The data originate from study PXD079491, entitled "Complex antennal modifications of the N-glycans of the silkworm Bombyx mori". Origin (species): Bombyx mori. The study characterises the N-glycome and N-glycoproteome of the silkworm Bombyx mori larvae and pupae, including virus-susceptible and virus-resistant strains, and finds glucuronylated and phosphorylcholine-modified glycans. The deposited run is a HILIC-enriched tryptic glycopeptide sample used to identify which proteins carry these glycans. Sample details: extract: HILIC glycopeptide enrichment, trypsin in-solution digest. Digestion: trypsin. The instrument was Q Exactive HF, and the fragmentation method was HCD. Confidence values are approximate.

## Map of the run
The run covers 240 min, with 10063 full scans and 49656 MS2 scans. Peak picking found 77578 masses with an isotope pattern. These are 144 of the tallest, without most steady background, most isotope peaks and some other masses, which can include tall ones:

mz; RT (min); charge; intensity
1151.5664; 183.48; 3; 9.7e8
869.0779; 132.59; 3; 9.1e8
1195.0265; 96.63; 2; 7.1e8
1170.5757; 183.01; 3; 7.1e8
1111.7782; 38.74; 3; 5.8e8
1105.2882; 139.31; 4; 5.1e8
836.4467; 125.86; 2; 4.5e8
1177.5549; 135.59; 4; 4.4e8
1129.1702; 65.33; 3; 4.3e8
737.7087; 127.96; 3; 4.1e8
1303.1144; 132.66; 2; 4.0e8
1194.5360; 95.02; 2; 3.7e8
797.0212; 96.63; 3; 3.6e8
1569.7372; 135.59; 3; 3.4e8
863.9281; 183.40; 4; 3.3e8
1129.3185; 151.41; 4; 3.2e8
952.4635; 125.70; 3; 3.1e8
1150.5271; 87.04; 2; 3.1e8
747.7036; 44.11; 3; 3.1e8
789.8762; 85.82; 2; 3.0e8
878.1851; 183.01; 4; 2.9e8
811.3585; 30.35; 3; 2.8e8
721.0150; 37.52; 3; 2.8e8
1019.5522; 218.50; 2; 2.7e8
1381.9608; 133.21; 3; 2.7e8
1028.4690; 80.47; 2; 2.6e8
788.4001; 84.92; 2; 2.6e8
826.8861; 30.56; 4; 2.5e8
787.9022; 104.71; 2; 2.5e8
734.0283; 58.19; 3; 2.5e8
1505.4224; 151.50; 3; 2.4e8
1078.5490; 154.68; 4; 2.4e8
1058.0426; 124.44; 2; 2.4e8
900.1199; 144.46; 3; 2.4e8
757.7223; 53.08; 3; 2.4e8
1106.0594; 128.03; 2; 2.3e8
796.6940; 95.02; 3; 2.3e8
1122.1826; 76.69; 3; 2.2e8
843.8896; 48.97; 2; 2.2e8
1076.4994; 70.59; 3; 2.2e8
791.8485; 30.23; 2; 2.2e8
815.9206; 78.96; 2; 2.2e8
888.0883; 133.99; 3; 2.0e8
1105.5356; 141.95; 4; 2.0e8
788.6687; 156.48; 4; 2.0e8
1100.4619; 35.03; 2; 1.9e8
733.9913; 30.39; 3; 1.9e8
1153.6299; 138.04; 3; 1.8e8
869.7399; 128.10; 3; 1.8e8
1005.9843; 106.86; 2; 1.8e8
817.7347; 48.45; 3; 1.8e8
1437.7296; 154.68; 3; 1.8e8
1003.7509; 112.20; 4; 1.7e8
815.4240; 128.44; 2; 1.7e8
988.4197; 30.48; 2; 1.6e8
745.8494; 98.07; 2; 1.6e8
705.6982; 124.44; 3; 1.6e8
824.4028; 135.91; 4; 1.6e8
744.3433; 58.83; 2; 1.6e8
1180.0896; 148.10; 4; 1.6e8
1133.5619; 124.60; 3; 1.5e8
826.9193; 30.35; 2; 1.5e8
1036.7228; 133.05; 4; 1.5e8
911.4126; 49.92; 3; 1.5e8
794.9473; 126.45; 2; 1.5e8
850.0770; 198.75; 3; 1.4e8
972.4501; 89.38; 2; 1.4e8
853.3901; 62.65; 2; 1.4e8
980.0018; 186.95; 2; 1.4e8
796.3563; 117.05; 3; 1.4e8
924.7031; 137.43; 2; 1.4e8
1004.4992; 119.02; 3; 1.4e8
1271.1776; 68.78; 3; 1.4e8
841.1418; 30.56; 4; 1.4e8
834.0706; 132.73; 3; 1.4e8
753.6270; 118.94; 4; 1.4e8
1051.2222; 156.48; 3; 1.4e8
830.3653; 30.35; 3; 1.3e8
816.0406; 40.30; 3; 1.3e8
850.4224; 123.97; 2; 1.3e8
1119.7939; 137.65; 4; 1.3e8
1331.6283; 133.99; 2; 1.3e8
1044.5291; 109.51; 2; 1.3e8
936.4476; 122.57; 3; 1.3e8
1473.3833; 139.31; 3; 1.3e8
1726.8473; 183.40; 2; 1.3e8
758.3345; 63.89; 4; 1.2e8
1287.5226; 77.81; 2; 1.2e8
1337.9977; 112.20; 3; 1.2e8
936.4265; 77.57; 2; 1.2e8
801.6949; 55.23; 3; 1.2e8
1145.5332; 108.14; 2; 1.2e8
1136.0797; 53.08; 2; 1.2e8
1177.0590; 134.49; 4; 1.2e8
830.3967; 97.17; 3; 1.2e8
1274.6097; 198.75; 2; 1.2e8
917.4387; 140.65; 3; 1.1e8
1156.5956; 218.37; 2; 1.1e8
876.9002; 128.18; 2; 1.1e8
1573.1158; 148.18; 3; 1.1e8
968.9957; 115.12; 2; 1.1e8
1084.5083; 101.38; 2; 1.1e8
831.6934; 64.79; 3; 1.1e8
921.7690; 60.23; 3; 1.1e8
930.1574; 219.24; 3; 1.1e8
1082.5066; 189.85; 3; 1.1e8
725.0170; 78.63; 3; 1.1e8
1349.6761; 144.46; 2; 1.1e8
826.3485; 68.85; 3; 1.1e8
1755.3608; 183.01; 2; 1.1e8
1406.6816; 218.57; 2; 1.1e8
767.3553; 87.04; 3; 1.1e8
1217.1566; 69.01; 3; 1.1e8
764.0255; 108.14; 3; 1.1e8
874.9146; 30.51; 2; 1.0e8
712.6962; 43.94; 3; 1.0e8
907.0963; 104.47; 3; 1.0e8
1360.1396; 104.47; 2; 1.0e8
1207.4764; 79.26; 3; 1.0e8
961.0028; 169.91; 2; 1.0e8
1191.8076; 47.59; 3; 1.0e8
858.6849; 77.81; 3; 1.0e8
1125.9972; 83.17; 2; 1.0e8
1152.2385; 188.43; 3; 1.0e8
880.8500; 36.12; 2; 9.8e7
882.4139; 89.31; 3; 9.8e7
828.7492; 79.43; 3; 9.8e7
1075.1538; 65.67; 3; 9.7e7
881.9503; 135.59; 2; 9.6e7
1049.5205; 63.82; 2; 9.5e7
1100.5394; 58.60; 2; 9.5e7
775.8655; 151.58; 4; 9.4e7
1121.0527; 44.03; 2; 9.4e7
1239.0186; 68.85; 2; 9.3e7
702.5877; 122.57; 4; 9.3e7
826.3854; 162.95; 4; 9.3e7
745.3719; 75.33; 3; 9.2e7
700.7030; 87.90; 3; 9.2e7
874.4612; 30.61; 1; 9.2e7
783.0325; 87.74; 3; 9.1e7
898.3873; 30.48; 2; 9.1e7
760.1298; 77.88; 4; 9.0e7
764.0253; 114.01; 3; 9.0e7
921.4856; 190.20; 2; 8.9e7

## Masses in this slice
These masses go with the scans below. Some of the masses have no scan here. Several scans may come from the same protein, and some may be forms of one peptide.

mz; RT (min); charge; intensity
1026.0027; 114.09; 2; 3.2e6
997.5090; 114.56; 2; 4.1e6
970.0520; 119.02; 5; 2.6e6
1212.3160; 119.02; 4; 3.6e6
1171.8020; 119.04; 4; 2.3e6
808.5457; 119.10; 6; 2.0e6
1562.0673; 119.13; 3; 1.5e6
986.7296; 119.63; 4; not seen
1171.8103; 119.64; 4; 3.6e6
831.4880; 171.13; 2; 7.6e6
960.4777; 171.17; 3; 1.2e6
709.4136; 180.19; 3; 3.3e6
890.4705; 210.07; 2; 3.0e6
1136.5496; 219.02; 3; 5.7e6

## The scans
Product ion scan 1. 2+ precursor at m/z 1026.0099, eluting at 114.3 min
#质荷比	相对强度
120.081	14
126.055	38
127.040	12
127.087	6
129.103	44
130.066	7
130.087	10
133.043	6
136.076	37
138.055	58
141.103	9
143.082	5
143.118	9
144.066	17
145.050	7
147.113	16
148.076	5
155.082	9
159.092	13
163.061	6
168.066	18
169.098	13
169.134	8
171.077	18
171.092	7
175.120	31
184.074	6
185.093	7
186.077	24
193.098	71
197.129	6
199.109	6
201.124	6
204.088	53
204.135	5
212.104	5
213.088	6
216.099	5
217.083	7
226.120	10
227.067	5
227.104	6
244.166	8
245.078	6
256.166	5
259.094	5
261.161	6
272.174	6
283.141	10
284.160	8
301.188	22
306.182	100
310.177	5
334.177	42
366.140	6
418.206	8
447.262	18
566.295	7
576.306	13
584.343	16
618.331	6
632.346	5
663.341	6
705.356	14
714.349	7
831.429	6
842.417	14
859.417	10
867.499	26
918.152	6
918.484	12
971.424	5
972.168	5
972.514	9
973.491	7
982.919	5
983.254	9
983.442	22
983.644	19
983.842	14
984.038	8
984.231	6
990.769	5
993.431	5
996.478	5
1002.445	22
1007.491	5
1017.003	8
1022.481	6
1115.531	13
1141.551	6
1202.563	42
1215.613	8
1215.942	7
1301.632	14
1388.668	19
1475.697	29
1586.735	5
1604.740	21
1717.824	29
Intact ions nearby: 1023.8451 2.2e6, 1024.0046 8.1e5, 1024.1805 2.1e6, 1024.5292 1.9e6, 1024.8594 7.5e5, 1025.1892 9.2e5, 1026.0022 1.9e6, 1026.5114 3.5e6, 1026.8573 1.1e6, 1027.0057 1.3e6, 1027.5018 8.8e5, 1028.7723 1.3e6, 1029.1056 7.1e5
First choice: [+57.0215]-YILESSVSLC[+57.0215]HSSLGADR
Estimated confidence: 70%
Fragment annotation: 133.043 (immonium C(cam)) | 136.076 (immonium Y) | 175.120 (y(1)) | 193.098 (a(1)) | 201.124 (internal SL) | 217.083 (internal ES) | 306.182 (a(2)) | 334.177 (b(2)) | 418.206 (y(4)) | 447.262 (b(3)) | 576.306 (b(4)) | 663.341 (b(5)) | 705.356 (y(7)) | 831.429 (b(7)-H2O) | 842.417 (y(8)) | 859.417 (y(16)^2+) | 1002.445 (y(9)) | 1017.003 (parent-H2O^2+) | 1115.531 (y(10)) | 1202.563 (y(11)) | 1301.632 (y(12)) | 1388.668 (y(13)) | 1475.697 (y(14)) | 1586.735 (y(15)-H2O) | 1604.740 (y(15)) | 1717.824 (y(16))

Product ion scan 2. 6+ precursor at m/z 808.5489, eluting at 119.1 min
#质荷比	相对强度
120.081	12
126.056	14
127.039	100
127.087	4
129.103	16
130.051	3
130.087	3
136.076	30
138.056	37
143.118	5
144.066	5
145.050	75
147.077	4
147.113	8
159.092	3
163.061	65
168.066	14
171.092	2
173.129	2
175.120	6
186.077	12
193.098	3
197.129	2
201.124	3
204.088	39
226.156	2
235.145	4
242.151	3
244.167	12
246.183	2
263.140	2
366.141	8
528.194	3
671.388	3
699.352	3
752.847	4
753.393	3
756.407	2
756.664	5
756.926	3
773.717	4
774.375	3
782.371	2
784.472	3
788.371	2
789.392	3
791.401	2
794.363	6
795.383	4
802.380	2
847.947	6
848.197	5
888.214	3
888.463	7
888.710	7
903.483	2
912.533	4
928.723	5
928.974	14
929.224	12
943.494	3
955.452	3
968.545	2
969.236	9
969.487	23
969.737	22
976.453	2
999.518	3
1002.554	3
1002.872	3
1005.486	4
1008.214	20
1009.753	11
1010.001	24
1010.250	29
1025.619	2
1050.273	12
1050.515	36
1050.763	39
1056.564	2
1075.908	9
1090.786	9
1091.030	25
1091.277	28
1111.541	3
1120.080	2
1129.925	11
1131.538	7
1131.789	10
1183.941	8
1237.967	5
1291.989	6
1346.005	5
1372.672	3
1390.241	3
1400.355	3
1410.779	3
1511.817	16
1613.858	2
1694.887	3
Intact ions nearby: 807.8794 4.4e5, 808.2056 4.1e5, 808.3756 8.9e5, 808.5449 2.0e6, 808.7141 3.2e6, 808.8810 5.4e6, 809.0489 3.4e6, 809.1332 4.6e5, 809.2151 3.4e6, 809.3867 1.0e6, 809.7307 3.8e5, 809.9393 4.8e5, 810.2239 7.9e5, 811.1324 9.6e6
First choice: YVLAHDHVDRNFTLLIQLQNGKPK, glycosylated (about 2027 Da of glycan, composition uncertain)
Estimated confidence: 90%
Fragment annotation: 120.081 (immonium F) | 129.103 (y(1)-H2O) | 130.087 (y(1)-NH3) | 136.076 (immonium Y) | 138.056 (ox HexNAc fragment) | 144.066 (ox HexNAc fragment) | 147.113 (y(1)) | 168.066 (ox HexNAc-2H2O) | 186.077 (ox HexNAc-H2O) | 204.088 (ox HexNAc) | 226.156 (y(2)-H2O) | 235.145 (a(2)) | 244.167 (y(2)) | 263.140 (b(2)) | 366.141 (ox HexHexNAc) | 528.194 (ox Hex2HexNAc) | 671.388 (y(6)) | 699.352 (b(6)) | 756.407 (Y1^4+) | 756.664 (Y1^4+ isotope) | 784.472 (y(7)) | 888.214 (Y4^4+) | 888.463 (Y4^4+ isotope) | 888.710 (Y4^4+ 2nd isotope) | 912.533 (y(8)) | 928.723 (Y5^4+) | 928.974 (Y5^4+ isotope) | 929.224 (Y5^4+ 2nd isotope) | 1008.214 (Y1^3+) | 1025.619 (y(9)) | 1050.515 (b(9)) | 1075.908 (Y2^3+) | 1129.925 (Y3^3+) | 1183.941 (Y4^3+) | 1237.967 (Y5^3+) | 1511.817 (Y1^2+)

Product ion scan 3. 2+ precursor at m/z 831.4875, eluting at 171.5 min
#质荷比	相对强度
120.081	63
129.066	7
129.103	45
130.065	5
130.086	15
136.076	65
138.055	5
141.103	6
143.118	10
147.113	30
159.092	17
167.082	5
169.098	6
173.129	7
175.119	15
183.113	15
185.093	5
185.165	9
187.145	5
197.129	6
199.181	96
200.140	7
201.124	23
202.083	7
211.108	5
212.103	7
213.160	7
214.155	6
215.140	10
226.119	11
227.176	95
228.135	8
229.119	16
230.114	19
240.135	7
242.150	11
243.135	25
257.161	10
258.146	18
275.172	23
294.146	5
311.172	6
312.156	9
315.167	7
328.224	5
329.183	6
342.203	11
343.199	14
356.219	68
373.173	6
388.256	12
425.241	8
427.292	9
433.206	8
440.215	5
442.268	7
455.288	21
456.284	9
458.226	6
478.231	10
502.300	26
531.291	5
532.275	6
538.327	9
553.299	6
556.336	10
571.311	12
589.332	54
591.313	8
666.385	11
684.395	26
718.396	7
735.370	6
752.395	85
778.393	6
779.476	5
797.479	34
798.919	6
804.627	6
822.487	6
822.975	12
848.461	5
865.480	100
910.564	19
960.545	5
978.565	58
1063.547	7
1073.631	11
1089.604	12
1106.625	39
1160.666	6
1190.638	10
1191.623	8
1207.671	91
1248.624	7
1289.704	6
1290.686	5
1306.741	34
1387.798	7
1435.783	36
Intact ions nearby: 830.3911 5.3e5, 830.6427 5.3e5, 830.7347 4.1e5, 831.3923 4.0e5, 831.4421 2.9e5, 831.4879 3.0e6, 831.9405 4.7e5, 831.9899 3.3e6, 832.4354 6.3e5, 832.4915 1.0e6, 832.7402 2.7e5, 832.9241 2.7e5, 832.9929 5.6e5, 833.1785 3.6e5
First choice: ILEVTQILYSNIQK
Estimated confidence: 99%
Fragment annotation: 129.103 (y(1)-H2O) | 130.086 (y(1)-NH3) | 136.076 (immonium Y) | 147.113 (y(1)) | 173.129 (internal VT-CO) | 183.113 (internal VT-H2O) | 199.181 (a(2)) | 200.140 (internal NI-CO) | 201.124 (internal VT) | 202.083 (internal SN) | 211.108 (internal EV-H2O) | 212.103 (internal TQ-H2O) | 214.155 (internal QI-CO) | 215.140 (internal LE-CO) | 227.176 (b(2)) | 228.135 (internal NI) | 229.119 (internal EV) | 230.114 (internal TQ) | 242.150 (internal QI) | 243.135 (internal LE) | 257.161 (y(2)-H2O) | 258.146 (y(2)-NH3) | 275.172 (y(2)) | 311.172 (internal VTQ-H2O) | 315.167 (internal SNI) | 328.224 (a(3)) | 329.183 (internal VTQ) | 342.203 (internal LEV) | 343.199 (internal TQI) | 356.219 (b(3)) | 388.256 (y(3)) | 427.292 (a(4)) | 442.268 (internal VTQI) | 455.288 (b(4)) | 456.284 (internal TQIL) | 458.226 (internal EVTQ) | 478.231 (internal LYSN) | 502.300 (y(4)) | 538.327 (b(5)-H2O) | 556.336 (b(5)) | 589.332 (y(5)) | 666.385 (b(6)-H2O) | 684.395 (b(6)) | 718.396 (y(12)^2+) | 735.370 (y(6)-NH3) | 752.395 (y(6)) | 779.476 (b(7)-H2O) | 797.479 (b(7)) | 848.461 (y(7)-NH3) | 865.480 (y(7)) | 910.564 (b(8)) | 978.565 (y(8)) | 1073.631 (b(9)) | 1089.604 (y(9)-NH3) | 1106.625 (y(9)) | 1160.666 (b(10)) | 1190.638 (y(10)-NH3) | 1207.671 (y(10)) | 1289.704 (y(11)-NH3) | 1306.741 (y(11)) | 1387.798 (b(12)) | 1435.783 (y(12))

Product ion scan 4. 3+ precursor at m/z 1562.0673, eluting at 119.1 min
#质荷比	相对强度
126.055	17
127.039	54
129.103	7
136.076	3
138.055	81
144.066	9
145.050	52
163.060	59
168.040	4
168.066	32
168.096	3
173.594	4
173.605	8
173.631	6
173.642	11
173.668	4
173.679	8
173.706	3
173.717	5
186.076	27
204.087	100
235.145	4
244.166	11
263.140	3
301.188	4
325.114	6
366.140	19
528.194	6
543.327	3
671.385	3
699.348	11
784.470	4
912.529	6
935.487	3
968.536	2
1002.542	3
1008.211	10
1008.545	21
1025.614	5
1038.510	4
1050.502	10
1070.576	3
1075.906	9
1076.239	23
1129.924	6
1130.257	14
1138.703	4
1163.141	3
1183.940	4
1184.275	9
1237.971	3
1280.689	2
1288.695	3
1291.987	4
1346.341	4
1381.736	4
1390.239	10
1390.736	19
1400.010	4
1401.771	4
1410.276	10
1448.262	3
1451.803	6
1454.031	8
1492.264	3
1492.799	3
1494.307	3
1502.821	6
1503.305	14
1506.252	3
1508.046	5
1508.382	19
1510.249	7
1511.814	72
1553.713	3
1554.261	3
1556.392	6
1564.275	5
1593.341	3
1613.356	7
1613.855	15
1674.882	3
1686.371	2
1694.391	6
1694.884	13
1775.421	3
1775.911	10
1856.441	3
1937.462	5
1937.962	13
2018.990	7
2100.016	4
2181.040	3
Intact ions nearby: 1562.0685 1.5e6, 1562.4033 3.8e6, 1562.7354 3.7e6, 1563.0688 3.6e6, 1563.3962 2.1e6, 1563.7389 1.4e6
First choice: YVLAHDHVDRN[+1864.6342]FTLLIQLQNGKPK
Estimated confidence: 90%
Fragment annotation: 129.103 (y(1)-H2O) | 136.076 (immonium Y) | 138.055 (ox HexNAc fragment) | 144.066 (ox HexNAc fragment) | 168.066 (ox HexNAc-2H2O) | 186.076 (ox HexNAc-H2O) | 204.087 (ox HexNAc) | 235.145 (a(2)) | 244.166 (y(2)) | 263.140 (b(2)) | 366.140 (ox HexHexNAc) | 528.194 (ox Hex2HexNAc) | 543.327 (y(5)) | 671.385 (y(6)) | 699.348 (b(6)) | 784.470 (y(7)) | 912.529 (y(8)) | 1008.211 (Y1^3+) | 1008.545 (Y1^3+ isotope) | 1025.614 (y(9)) | 1050.502 (b(9)) | 1075.906 (Y2^3+) | 1076.239 (Y2^3+ isotope) | 1129.924 (Y3^3+) | 1130.257 (Y3^3+ isotope) | 1138.703 (y(10)) | 1183.940 (Y4^3+) | 1184.275 (Y4^3+ isotope) | 1288.695 (b(22)^2+) | 1410.276 (Y0^2+) | 1511.814 (Y1^2+) | 1613.356 (Y2^2+) | 1613.855 (Y2^2+ isotope) | 1694.391 (Y3^2+) | 1694.884 (Y3^2+ isotope) | 1775.421 (Y4^2+) | 1775.911 (Y4^2+ isotope) | 1856.441 (Y5^2+)

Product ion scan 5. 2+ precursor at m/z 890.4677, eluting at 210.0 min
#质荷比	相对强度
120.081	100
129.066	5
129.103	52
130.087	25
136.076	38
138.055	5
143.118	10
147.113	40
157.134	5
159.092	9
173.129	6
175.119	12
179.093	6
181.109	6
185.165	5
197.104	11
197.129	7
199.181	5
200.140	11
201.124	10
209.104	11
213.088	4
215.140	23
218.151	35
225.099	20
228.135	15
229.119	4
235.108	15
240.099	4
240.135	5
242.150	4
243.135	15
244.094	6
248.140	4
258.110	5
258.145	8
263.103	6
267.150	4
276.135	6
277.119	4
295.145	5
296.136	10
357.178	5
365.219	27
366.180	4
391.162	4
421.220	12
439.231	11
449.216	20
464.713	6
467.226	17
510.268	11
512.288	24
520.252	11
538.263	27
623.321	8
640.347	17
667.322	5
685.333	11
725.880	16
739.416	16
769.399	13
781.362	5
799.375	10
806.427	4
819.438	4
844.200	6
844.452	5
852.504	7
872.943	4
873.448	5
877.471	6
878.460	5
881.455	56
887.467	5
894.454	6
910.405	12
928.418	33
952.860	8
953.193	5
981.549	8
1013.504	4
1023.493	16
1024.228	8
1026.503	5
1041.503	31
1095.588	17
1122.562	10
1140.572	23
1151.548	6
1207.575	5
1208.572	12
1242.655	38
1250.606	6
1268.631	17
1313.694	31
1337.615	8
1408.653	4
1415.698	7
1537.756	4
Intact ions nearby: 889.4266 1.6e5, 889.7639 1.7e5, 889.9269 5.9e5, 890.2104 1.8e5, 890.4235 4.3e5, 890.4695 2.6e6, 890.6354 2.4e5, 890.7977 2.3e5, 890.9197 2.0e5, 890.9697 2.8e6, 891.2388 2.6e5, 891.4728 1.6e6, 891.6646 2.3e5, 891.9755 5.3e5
First choice: ELSHAFNEIVQFFAK
Estimated confidence: 99%
Fragment annotation: 120.081 (immonium F) | 129.103 (y(1)-H2O) | 130.087 (y(1)-NH3) | 147.113 (y(1)) | 181.109 (internal HA-CO) | 197.104 (internal SH-CO) | 200.140 (y(2)-H2O) | 201.124 (y(2)-NH3) | 209.104 (internal HA) | 215.140 (a(2)) | 218.151 (y(2)) | 225.099 (internal SH) | 228.135 (internal VQ) | 243.135 (b(2)) | 244.094 (internal NE) | 248.140 (internal QF-CO) | 267.150 (internal FF-CO) | 276.135 (internal QF) | 295.145 (internal FF) | 296.136 (internal SHA) | 357.178 (internal NEI) | 365.219 (y(3)) | 366.180 (internal FFA) | 391.162 (internal FNE) | 439.231 (a(4)) | 449.216 (b(4)-H2O) | 464.713 (b(8)^2+) | 467.226 (b(4)) | 510.268 (a(5)) | 512.288 (y(4)) | 520.252 (b(5)-H2O) | 538.263 (b(5)) | 623.321 (y(5)-NH3) | 640.347 (y(5)) | 667.322 (b(6)-H2O) | 685.333 (b(6)) | 725.880 (y(12)^2+) | 739.416 (y(6)) | 769.399 (y(13)^2+) | 781.362 (b(7)-H2O) | 799.375 (b(7)) | 852.504 (y(7)) | 881.455 (parent-H2O^2+) | 910.405 (b(8)-H2O) | 928.418 (b(8)) | 981.549 (y(8)) | 1013.504 (a(9)) | 1023.493 (b(9)-H2O) | 1041.503 (b(9)) | 1095.588 (y(9)) | 1122.562 (b(10)-H2O) | 1140.572 (b(10)) | 1242.655 (y(10)) | 1268.631 (b(11)) | 1313.694 (y(11)) | 1415.698 (b(12))

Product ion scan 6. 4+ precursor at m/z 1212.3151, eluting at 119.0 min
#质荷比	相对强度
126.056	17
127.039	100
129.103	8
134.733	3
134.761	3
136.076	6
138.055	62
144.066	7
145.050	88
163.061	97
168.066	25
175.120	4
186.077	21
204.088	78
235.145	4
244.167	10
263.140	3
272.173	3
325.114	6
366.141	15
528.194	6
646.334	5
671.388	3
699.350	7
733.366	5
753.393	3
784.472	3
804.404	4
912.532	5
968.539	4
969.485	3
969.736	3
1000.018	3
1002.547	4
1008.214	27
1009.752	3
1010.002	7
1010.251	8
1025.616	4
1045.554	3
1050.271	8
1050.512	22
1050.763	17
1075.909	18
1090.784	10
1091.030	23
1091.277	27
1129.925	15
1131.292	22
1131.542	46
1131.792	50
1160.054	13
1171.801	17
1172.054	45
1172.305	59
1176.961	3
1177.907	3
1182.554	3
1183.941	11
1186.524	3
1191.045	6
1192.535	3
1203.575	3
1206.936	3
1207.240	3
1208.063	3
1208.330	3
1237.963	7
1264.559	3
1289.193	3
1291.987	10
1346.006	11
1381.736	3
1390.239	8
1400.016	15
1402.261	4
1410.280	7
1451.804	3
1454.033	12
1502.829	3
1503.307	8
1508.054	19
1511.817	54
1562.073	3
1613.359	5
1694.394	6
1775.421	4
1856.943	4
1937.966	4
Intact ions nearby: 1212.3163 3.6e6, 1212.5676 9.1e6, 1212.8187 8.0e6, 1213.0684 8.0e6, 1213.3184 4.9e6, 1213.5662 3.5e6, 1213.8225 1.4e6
First choice: YVLAHDHVDRN[+2026.6870]FTLLIQLQNGKPK
Estimated confidence: 90%
Fragment annotation: 129.103 (y(1)-H2O) | 136.076 (immonium Y) | 138.055 (ox HexNAc fragment) | 144.066 (ox HexNAc fragment) | 168.066 (ox HexNAc-2H2O) | 186.077 (ox HexNAc-H2O) | 204.088 (ox HexNAc) | 235.145 (a(2)) | 244.167 (y(2)) | 263.140 (b(2)) | 366.141 (ox HexHexNAc) | 528.194 (ox Hex2HexNAc) | 671.388 (y(6)) | 699.350 (b(6)) | 784.472 (y(7)) | 912.532 (y(8)) | 1008.214 (Y1^3+) | 1025.616 (y(9)) | 1050.512 (b(9)) | 1075.909 (Y2^3+) | 1129.925 (Y3^3+) | 1183.941 (Y4^3+) | 1237.963 (Y5^3+) | 1410.280 (Y0^2+) | 1511.817 (Y1^2+) | 1613.359 (Y2^2+) | 1694.394 (Y3^2+) | 1775.421 (Y4^2+)

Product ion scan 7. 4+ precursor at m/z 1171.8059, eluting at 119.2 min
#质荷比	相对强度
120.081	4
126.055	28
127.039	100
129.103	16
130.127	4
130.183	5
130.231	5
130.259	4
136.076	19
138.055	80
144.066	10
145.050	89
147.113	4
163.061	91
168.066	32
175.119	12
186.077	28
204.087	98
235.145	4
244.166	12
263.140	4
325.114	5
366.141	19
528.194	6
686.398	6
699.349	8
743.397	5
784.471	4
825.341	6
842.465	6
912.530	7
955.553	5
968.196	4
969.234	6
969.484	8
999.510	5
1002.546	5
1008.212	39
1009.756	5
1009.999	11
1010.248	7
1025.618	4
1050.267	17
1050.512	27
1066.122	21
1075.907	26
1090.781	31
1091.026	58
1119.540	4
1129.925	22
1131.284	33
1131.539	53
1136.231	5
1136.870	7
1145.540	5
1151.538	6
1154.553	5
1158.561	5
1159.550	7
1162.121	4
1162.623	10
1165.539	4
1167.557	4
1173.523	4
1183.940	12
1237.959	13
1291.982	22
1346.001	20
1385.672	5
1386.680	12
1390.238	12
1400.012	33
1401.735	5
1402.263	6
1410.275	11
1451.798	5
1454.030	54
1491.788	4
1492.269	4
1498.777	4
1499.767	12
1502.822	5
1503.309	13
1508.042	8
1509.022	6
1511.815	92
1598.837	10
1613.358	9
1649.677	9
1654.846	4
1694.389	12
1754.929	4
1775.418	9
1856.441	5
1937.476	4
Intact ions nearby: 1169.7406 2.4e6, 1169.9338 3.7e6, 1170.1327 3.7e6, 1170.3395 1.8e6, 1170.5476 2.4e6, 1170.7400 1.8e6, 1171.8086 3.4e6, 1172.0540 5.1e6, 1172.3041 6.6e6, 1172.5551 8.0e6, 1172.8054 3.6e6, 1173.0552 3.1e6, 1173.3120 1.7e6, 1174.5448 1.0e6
First choice: YVLAHDHVDRNFTLLIQLQNGKPK plus an N-glycan near 1865 Da; its composition is open
Estimated confidence: 90%
Fragment annotation: 120.081 (immonium F) | 129.103 (y(1)-H2O) | 136.076 (immonium Y) | 138.055 (ox HexNAc fragment) | 144.066 (ox HexNAc fragment) | 147.113 (y(1)) | 168.066 (ox HexNAc-2H2O) | 186.077 (ox HexNAc-H2O) | 204.087 (ox HexNAc) | 235.145 (a(2)) | 244.166 (y(2)) | 263.140 (b(2)) | 366.141 (ox HexHexNAc) | 528.194 (ox Hex2HexNAc) | 699.349 (b(6)) | 784.471 (y(7)) | 912.530 (y(8)) | 1008.212 (Y1^3+) | 1025.618 (y(9)) | 1050.512 (b(9)) | 1075.907 (Y2^3+) | 1129.925 (Y3^3+) | 1183.940 (Y4^3+) | 1237.959 (Y5^3+) | 1410.275 (Y0^2+) | 1511.815 (Y1^2+) | 1613.358 (Y2^2+) | 1694.389 (Y3^2+) | 1775.418 (Y4^2+) | 1856.441 (Y5^2+)

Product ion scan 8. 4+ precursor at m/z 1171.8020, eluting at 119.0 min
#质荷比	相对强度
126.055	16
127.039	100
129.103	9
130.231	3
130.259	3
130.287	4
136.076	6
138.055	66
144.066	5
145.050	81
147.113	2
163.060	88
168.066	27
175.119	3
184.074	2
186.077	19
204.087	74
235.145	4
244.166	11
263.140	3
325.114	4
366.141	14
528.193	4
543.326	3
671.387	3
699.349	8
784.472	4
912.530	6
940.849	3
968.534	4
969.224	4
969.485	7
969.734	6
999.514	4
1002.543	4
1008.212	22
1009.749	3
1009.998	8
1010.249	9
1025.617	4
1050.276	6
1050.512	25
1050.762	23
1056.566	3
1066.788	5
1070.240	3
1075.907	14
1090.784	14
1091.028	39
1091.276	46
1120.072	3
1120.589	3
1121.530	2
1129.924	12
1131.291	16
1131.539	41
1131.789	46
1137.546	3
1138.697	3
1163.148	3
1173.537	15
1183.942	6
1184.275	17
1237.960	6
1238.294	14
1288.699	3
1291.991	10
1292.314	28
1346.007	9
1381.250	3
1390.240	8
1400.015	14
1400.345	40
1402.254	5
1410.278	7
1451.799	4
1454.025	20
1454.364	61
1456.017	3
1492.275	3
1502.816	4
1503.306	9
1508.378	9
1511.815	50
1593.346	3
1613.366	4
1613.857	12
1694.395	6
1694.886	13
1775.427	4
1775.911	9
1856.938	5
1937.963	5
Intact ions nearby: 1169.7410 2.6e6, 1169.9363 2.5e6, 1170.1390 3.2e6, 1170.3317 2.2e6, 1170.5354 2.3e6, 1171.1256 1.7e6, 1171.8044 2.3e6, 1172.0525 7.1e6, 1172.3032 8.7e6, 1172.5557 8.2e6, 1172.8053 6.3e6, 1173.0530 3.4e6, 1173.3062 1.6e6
First choice: YVLAHDHVDRN[+1864.6342]FTLLIQLQNGKPK
Estimated confidence: 90%
Fragment annotation: 129.103 (y(1)-H2O) | 136.076 (immonium Y) | 138.055 (ox HexNAc fragment) | 144.066 (ox HexNAc fragment) | 147.113 (y(1)) | 168.066 (ox HexNAc-2H2O) | 186.077 (ox HexNAc-H2O) | 204.087 (ox HexNAc) | 235.145 (a(2)) | 244.166 (y(2)) | 263.140 (b(2)) | 366.141 (ox HexHexNAc) | 528.193 (ox Hex2HexNAc) | 543.326 (y(5)) | 671.387 (y(6)) | 699.349 (b(6)) | 784.472 (y(7)) | 912.530 (y(8)) | 1008.212 (Y1^3+) | 1025.617 (y(9)) | 1050.512 (b(9)) | 1075.907 (Y2^3+) | 1129.924 (Y3^3+) | 1138.697 (y(10)) | 1183.942 (Y4^3+) | 1184.275 (Y4^3+ isotope) | 1237.960 (Y5^3+) | 1238.294 (Y5^3+ isotope) | 1288.699 (b(22)^2+) | 1410.278 (Y0^2+) | 1511.815 (Y1^2+) | 1613.366 (Y2^2+) | 1613.857 (Y2^2+ isotope) | 1694.395 (Y3^2+) | 1694.886 (Y3^2+ isotope)

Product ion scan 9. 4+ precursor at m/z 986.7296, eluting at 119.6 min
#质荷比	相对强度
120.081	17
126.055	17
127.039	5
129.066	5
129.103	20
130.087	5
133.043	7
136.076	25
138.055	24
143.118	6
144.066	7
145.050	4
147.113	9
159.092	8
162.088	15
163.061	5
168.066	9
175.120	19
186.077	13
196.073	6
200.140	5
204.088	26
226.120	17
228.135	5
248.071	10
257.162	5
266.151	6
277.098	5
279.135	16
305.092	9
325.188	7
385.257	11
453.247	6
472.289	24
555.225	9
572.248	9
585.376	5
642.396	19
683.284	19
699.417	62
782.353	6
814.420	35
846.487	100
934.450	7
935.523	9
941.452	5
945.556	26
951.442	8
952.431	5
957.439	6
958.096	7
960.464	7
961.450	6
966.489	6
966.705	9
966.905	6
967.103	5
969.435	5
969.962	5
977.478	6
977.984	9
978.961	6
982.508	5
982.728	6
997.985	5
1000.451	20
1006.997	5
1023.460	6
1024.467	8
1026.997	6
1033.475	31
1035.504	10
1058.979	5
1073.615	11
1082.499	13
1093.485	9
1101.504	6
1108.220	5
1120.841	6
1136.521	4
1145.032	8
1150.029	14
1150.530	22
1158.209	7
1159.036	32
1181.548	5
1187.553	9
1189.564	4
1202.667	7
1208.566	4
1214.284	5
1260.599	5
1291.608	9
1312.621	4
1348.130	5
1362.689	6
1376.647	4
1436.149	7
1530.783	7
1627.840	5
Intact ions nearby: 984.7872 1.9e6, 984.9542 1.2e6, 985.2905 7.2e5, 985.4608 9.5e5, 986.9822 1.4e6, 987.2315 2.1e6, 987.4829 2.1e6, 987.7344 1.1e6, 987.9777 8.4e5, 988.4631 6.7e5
First choice: SC[+57.0215]PQVQAPEH[+57.0215]SHHQLHDASLPPAC[+57.0215]EQVFGGISPLR
Estimated confidence: 15%
Other contenders: SC[+57.0215]PQVQAPEHSH[+57.0215]HQLHDASLPPAC[+57.0215]EQVFGGISPLR, 15%; SC[+57.0215]PQVQAPEHSHH[+57.0215]QLHDASLPPAC[+57.0215]EQVFGGISPLR, 15%; SC[+57.0215]PQVQAPEHSHHQLH[+57.0215]DASLPPAC[+57.0215]EQVFGGISPLR, 15%
Fragment annotation, assuming the first: 120.081 (immonium F) | 133.043 (immonium C(cam)) | 175.120 (y(1)) | 226.120 (internal PQ) | 228.135 (y(4)-NH3^2+) | 248.071 (b(2)) | 266.151 (internal PPA) | 325.188 (internal PQV) | 385.257 (y(3)) | 453.247 (internal PQVQ) | 472.289 (y(4)) | 555.225 (b(5)-NH3) | 572.248 (b(5)) | 585.376 (y(5)) | 642.396 (y(6)) | 683.284 (b(6)-NH3) | 699.417 (y(7)) | 814.420 (y(15)^2+) | 846.487 (y(8)) | 945.556 (y(9)) | 957.439 (b(16)-NH3^2+) | 1000.451 (b(26)^3+) | 1023.460 (b(17)^2+) | 1033.475 (b(27)^3+) | 1058.979 (b(18)^2+) | 1073.615 (y(10)) | 1082.499 (b(28)^3+) | 1093.485 (b(19)-H2O^2+) | 1101.504 (b(29)^3+) | 1150.029 (b(20)-H2O^2+) | 1150.530 (b(20)-NH3^2+) | 1158.209 (b(31)^3+) | 1159.036 (b(20)^2+) | 1202.667 (y(11)) | 1291.608 (b(23)^2+) | 1362.689 (y(12)) | 1436.149 (b(25)^2+) | 1530.783 (y(14)) | 1627.840 (y(15))

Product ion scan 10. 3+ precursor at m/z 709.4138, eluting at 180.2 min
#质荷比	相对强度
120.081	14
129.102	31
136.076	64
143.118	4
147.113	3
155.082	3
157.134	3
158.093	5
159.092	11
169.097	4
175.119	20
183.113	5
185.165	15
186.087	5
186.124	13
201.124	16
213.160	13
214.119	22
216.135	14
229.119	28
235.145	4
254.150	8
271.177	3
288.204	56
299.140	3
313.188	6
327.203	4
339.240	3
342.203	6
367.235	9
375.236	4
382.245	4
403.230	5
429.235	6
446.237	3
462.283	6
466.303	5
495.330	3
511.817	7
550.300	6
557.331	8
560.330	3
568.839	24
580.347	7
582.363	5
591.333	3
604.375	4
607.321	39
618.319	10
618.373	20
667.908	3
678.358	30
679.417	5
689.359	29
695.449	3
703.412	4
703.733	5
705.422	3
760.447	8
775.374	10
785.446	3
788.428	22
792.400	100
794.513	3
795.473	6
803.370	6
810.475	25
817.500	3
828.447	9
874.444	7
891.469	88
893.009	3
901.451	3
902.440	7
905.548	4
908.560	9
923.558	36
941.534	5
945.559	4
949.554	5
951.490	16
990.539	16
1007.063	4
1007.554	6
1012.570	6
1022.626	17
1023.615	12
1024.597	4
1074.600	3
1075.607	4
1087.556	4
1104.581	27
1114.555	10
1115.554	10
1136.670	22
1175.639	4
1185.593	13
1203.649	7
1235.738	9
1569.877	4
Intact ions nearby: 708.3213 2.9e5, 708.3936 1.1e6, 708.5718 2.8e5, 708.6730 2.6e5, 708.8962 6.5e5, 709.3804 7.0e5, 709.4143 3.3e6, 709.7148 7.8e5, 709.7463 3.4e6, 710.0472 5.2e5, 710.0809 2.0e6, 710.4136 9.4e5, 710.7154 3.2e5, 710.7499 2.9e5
First choice: IDLSKPGVIVNVVNAGFDLR
Estimated confidence: 99%
Fragment annotation: 120.081 (immonium F) | 155.082 (internal PG) | 158.093 (y(1)-NH3) | 175.119 (y(1)) | 185.165 (internal VI-CO) | 186.087 (internal NA) | 186.124 (internal VN-CO) | 201.124 (a(2)) | 213.160 (internal VI) | 214.119 (internal VN) | 216.135 (internal SK) | 229.119 (b(2)) | 254.150 (internal PGV) | 271.177 (y(2)-NH3) | 288.204 (y(2)) | 313.188 (internal SKP) | 327.203 (internal IVN) | 342.203 (b(3)) | 367.235 (internal PGVI) | 382.245 (internal KPGV) | 403.230 (y(3)) | 429.235 (b(4)) | 446.237 (y(8)^2+) | 462.283 (b(9)^2+) | 466.303 (internal PGVIV) | 511.817 (b(10)^2+) | 550.300 (y(4)) | 557.331 (b(5)) | 560.330 (b(11)-NH3^2+) | 568.839 (b(11)^2+) | 580.347 (internal PGVIVN) | 607.321 (y(5)) | 618.373 (b(12)^2+) | 667.908 (b(13)^2+) | 678.358 (y(6)) | 703.733 (parent-NH3^3+) | 760.447 (b(15)^2+) | 775.374 (y(7)-NH3) | 785.446 (y(15)^2+) | 792.400 (y(7)) | 810.475 (b(8)) | 874.444 (y(8)-NH3) | 891.469 (y(8)) | 893.009 (y(17)^2+) | 905.548 (b(9)-H2O) | 923.558 (b(9)) | 949.554 (y(18)^2+) | 990.539 (y(9)) | 1007.063 (y(19)^2+) | 1022.626 (b(10)) | 1087.556 (y(10)-NH3) | 1104.581 (y(10)) | 1136.670 (b(11)) | 1203.649 (y(11)) | 1235.738 (b(12)) | 1569.877 (y(15))

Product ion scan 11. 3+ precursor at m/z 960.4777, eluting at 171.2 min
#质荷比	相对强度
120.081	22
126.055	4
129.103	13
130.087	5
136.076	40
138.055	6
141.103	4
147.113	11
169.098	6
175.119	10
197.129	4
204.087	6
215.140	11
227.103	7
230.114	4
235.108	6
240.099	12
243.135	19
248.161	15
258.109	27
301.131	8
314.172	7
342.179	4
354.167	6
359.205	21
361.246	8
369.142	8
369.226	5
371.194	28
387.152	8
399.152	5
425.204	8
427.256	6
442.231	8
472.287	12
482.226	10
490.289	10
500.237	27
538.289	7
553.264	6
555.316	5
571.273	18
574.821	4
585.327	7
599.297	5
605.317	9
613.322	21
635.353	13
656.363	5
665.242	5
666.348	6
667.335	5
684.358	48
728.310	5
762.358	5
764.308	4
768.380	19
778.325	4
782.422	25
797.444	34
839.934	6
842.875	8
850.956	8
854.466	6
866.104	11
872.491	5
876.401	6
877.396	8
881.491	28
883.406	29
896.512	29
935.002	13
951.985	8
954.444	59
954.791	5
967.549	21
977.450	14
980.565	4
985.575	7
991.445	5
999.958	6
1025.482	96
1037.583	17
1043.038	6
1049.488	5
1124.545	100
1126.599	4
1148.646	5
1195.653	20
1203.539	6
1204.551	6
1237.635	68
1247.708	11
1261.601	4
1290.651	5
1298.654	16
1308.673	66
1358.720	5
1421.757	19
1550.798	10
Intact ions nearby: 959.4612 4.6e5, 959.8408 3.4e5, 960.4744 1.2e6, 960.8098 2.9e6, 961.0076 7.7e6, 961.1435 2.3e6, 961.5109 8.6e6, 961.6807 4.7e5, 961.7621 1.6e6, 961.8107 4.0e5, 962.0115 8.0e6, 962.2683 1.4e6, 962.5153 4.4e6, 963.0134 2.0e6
First choice: YHLNAYNTPEFGNYASGVVFYLPSR
Estimated confidence: 99%
Fragment annotation: 120.081 (immonium F) | 136.076 (immonium Y) | 175.119 (y(1)) | 301.131 (b(2)) | 342.179 (y(3)-NH3) | 359.205 (y(3)) | 472.287 (y(4)) | 599.297 (b(5)) | 635.353 (y(5)) | 762.358 (b(6)) | 782.422 (y(6)) | 842.875 (b(14)^2+) | 876.401 (b(7)) | 881.491 (y(7)) | 951.985 (y(17)^2+) | 954.791 (parent-NH3^3+) | 977.450 (b(8)) | 980.565 (y(8)) | 991.445 (b(18)-NH3^2+) | 999.958 (b(18)^2+) | 1037.583 (y(9)) | 1049.488 (b(19)^2+) | 1195.653 (y(11)) | 1203.539 (b(10)) | 1204.551 (b(21)^2+) | 1358.720 (y(12))
Likely interfering peptide: IEQELAIVAADYDEITK (2+, m/z 961.01): 147.113 (y(1)) | 243.135 (b(2)) | 248.161 (y(2)) | 361.246 (y(3)) | 371.194 (b(3)) | 490.289 (y(4)) | 500.237 (b(4)) | 605.317 (y(5)) | 613.322 (b(5)) | 684.358 (b(6)) | 768.380 (y(6)) | 797.444 (b(7)) | 883.406 (y(7)) | 896.512 (b(8)) | 954.444 (y(8)) | 967.549 (b(9)) | 1025.482 (y(9)) | 1124.545 (y(10)) | 1237.635 (y(11)) | 1308.673 (y(12)) | 1421.757 (y(13)) | 1550.798 (y(14))

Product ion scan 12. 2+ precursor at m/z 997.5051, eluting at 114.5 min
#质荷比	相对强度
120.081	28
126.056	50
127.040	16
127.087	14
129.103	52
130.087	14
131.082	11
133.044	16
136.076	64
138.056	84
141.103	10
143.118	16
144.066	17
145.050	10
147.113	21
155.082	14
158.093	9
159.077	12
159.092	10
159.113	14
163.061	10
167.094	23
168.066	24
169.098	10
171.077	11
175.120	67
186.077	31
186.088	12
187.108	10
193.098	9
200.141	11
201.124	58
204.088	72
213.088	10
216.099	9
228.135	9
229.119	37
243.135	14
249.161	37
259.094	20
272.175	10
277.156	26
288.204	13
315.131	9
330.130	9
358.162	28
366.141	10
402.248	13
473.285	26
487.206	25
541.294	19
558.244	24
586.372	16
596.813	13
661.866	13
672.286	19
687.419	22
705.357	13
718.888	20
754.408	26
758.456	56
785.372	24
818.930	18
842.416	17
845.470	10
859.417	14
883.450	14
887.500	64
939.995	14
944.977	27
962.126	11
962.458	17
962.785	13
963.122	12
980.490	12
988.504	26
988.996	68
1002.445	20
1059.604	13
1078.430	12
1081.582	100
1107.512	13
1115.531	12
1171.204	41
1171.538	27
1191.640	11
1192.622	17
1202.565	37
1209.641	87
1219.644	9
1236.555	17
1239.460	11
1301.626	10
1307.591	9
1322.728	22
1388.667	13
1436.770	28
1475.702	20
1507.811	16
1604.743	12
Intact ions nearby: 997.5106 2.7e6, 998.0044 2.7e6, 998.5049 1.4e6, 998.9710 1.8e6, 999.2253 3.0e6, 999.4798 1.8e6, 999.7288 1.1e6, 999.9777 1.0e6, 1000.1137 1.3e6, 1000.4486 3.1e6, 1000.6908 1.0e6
First choice: YILESSVSLC[+57.0215]HSSLGADR
Estimated confidence: 99%
Fragment annotation: 133.044 (immonium C(cam)) | 136.076 (immonium Y) | 158.093 (y(1)-NH3) | 175.120 (y(1)) | 249.161 (a(2)) | 277.156 (b(2)) | 705.357 (y(7)) | 842.416 (y(8)) | 859.417 (y(16)^2+) | 1002.445 (y(9)) | 1115.531 (y(10)) | 1202.565 (y(11)) | 1301.626 (y(12)) | 1388.667 (y(13)) | 1475.702 (y(14)) | 1604.743 (y(15))

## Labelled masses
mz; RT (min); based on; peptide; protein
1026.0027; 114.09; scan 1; [+57.0215]-YILESSVSLC[+57.0215]HSSLGADR (uncertain); Apolipophorins (A0A8R2AHC4), if the peptide is right
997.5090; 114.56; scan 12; YILESSVSLC[+57.0215]HSSLGADR; Apolipophorins (A0A8R2AHC4)
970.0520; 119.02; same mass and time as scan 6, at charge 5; YVLAHDHVDRN[+2026.6870]FTLLIQLQNGKPK; Apolipophorins (A0A8R2AHC4)
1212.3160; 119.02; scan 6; YVLAHDHVDRN[+2026.6870]FTLLIQLQNGKPK; Apolipophorins (A0A8R2AHC4)
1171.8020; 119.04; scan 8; YVLAHDHVDRN[+1864.6342]FTLLIQLQNGKPK; Apolipophorins (A0A8R2AHC4)
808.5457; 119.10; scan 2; YVLAHDHVDRNFTLLIQLQNGKPK with an N-glycan of about 2027 Da, composition not settled; Apolipophorins (A0A8R2AHC4)
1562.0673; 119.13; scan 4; YVLAHDHVDRN[+1864.6342]FTLLIQLQNGKPK; Apolipophorins (A0A8R2AHC4)
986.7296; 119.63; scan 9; SC[+57.0215]PQVQAPEH[+57.0215]SHHQLHDASLPPAC[+57.0215]EQVFGGISPLR (only a guess); Apolipophorins (A0A8R2AHC4), if the peptide is right
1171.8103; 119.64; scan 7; YVLAHDHVDRNFTLLIQLQNGKPK carrying about 1865 Da of N-glycan of unsettled composition; Apolipophorins (A0A8R2AHC4)
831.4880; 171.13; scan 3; ILEVTQILYSNIQK; Apolipophorins (A0A8R2AHC4)
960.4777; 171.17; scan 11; YHLNAYNTPEFGNYASGVVFYLPSR; Apolipophorins (A0A8R2AHC4)
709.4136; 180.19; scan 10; IDLSKPGVIVNVVNAGFDLR; Apolipophorins (A0A8R2AHC4)
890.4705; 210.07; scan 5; ELSHAFNEIVQFFAK; Apolipophorins (A0A8R2AHC4)
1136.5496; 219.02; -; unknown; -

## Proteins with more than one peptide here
- Scans 2, 3, 4, 5, 6, 7, 8, 10, 11 and 12: 6 peptides of Apolipophorins (A0A8R2AHC4). These scans cover residues 2073-2092, 2129-2153, 2238-2255, 2451-2465, 2606-2619 and 2770-2793 of its 3317 residues. Scans 1 and 9 may belong here too.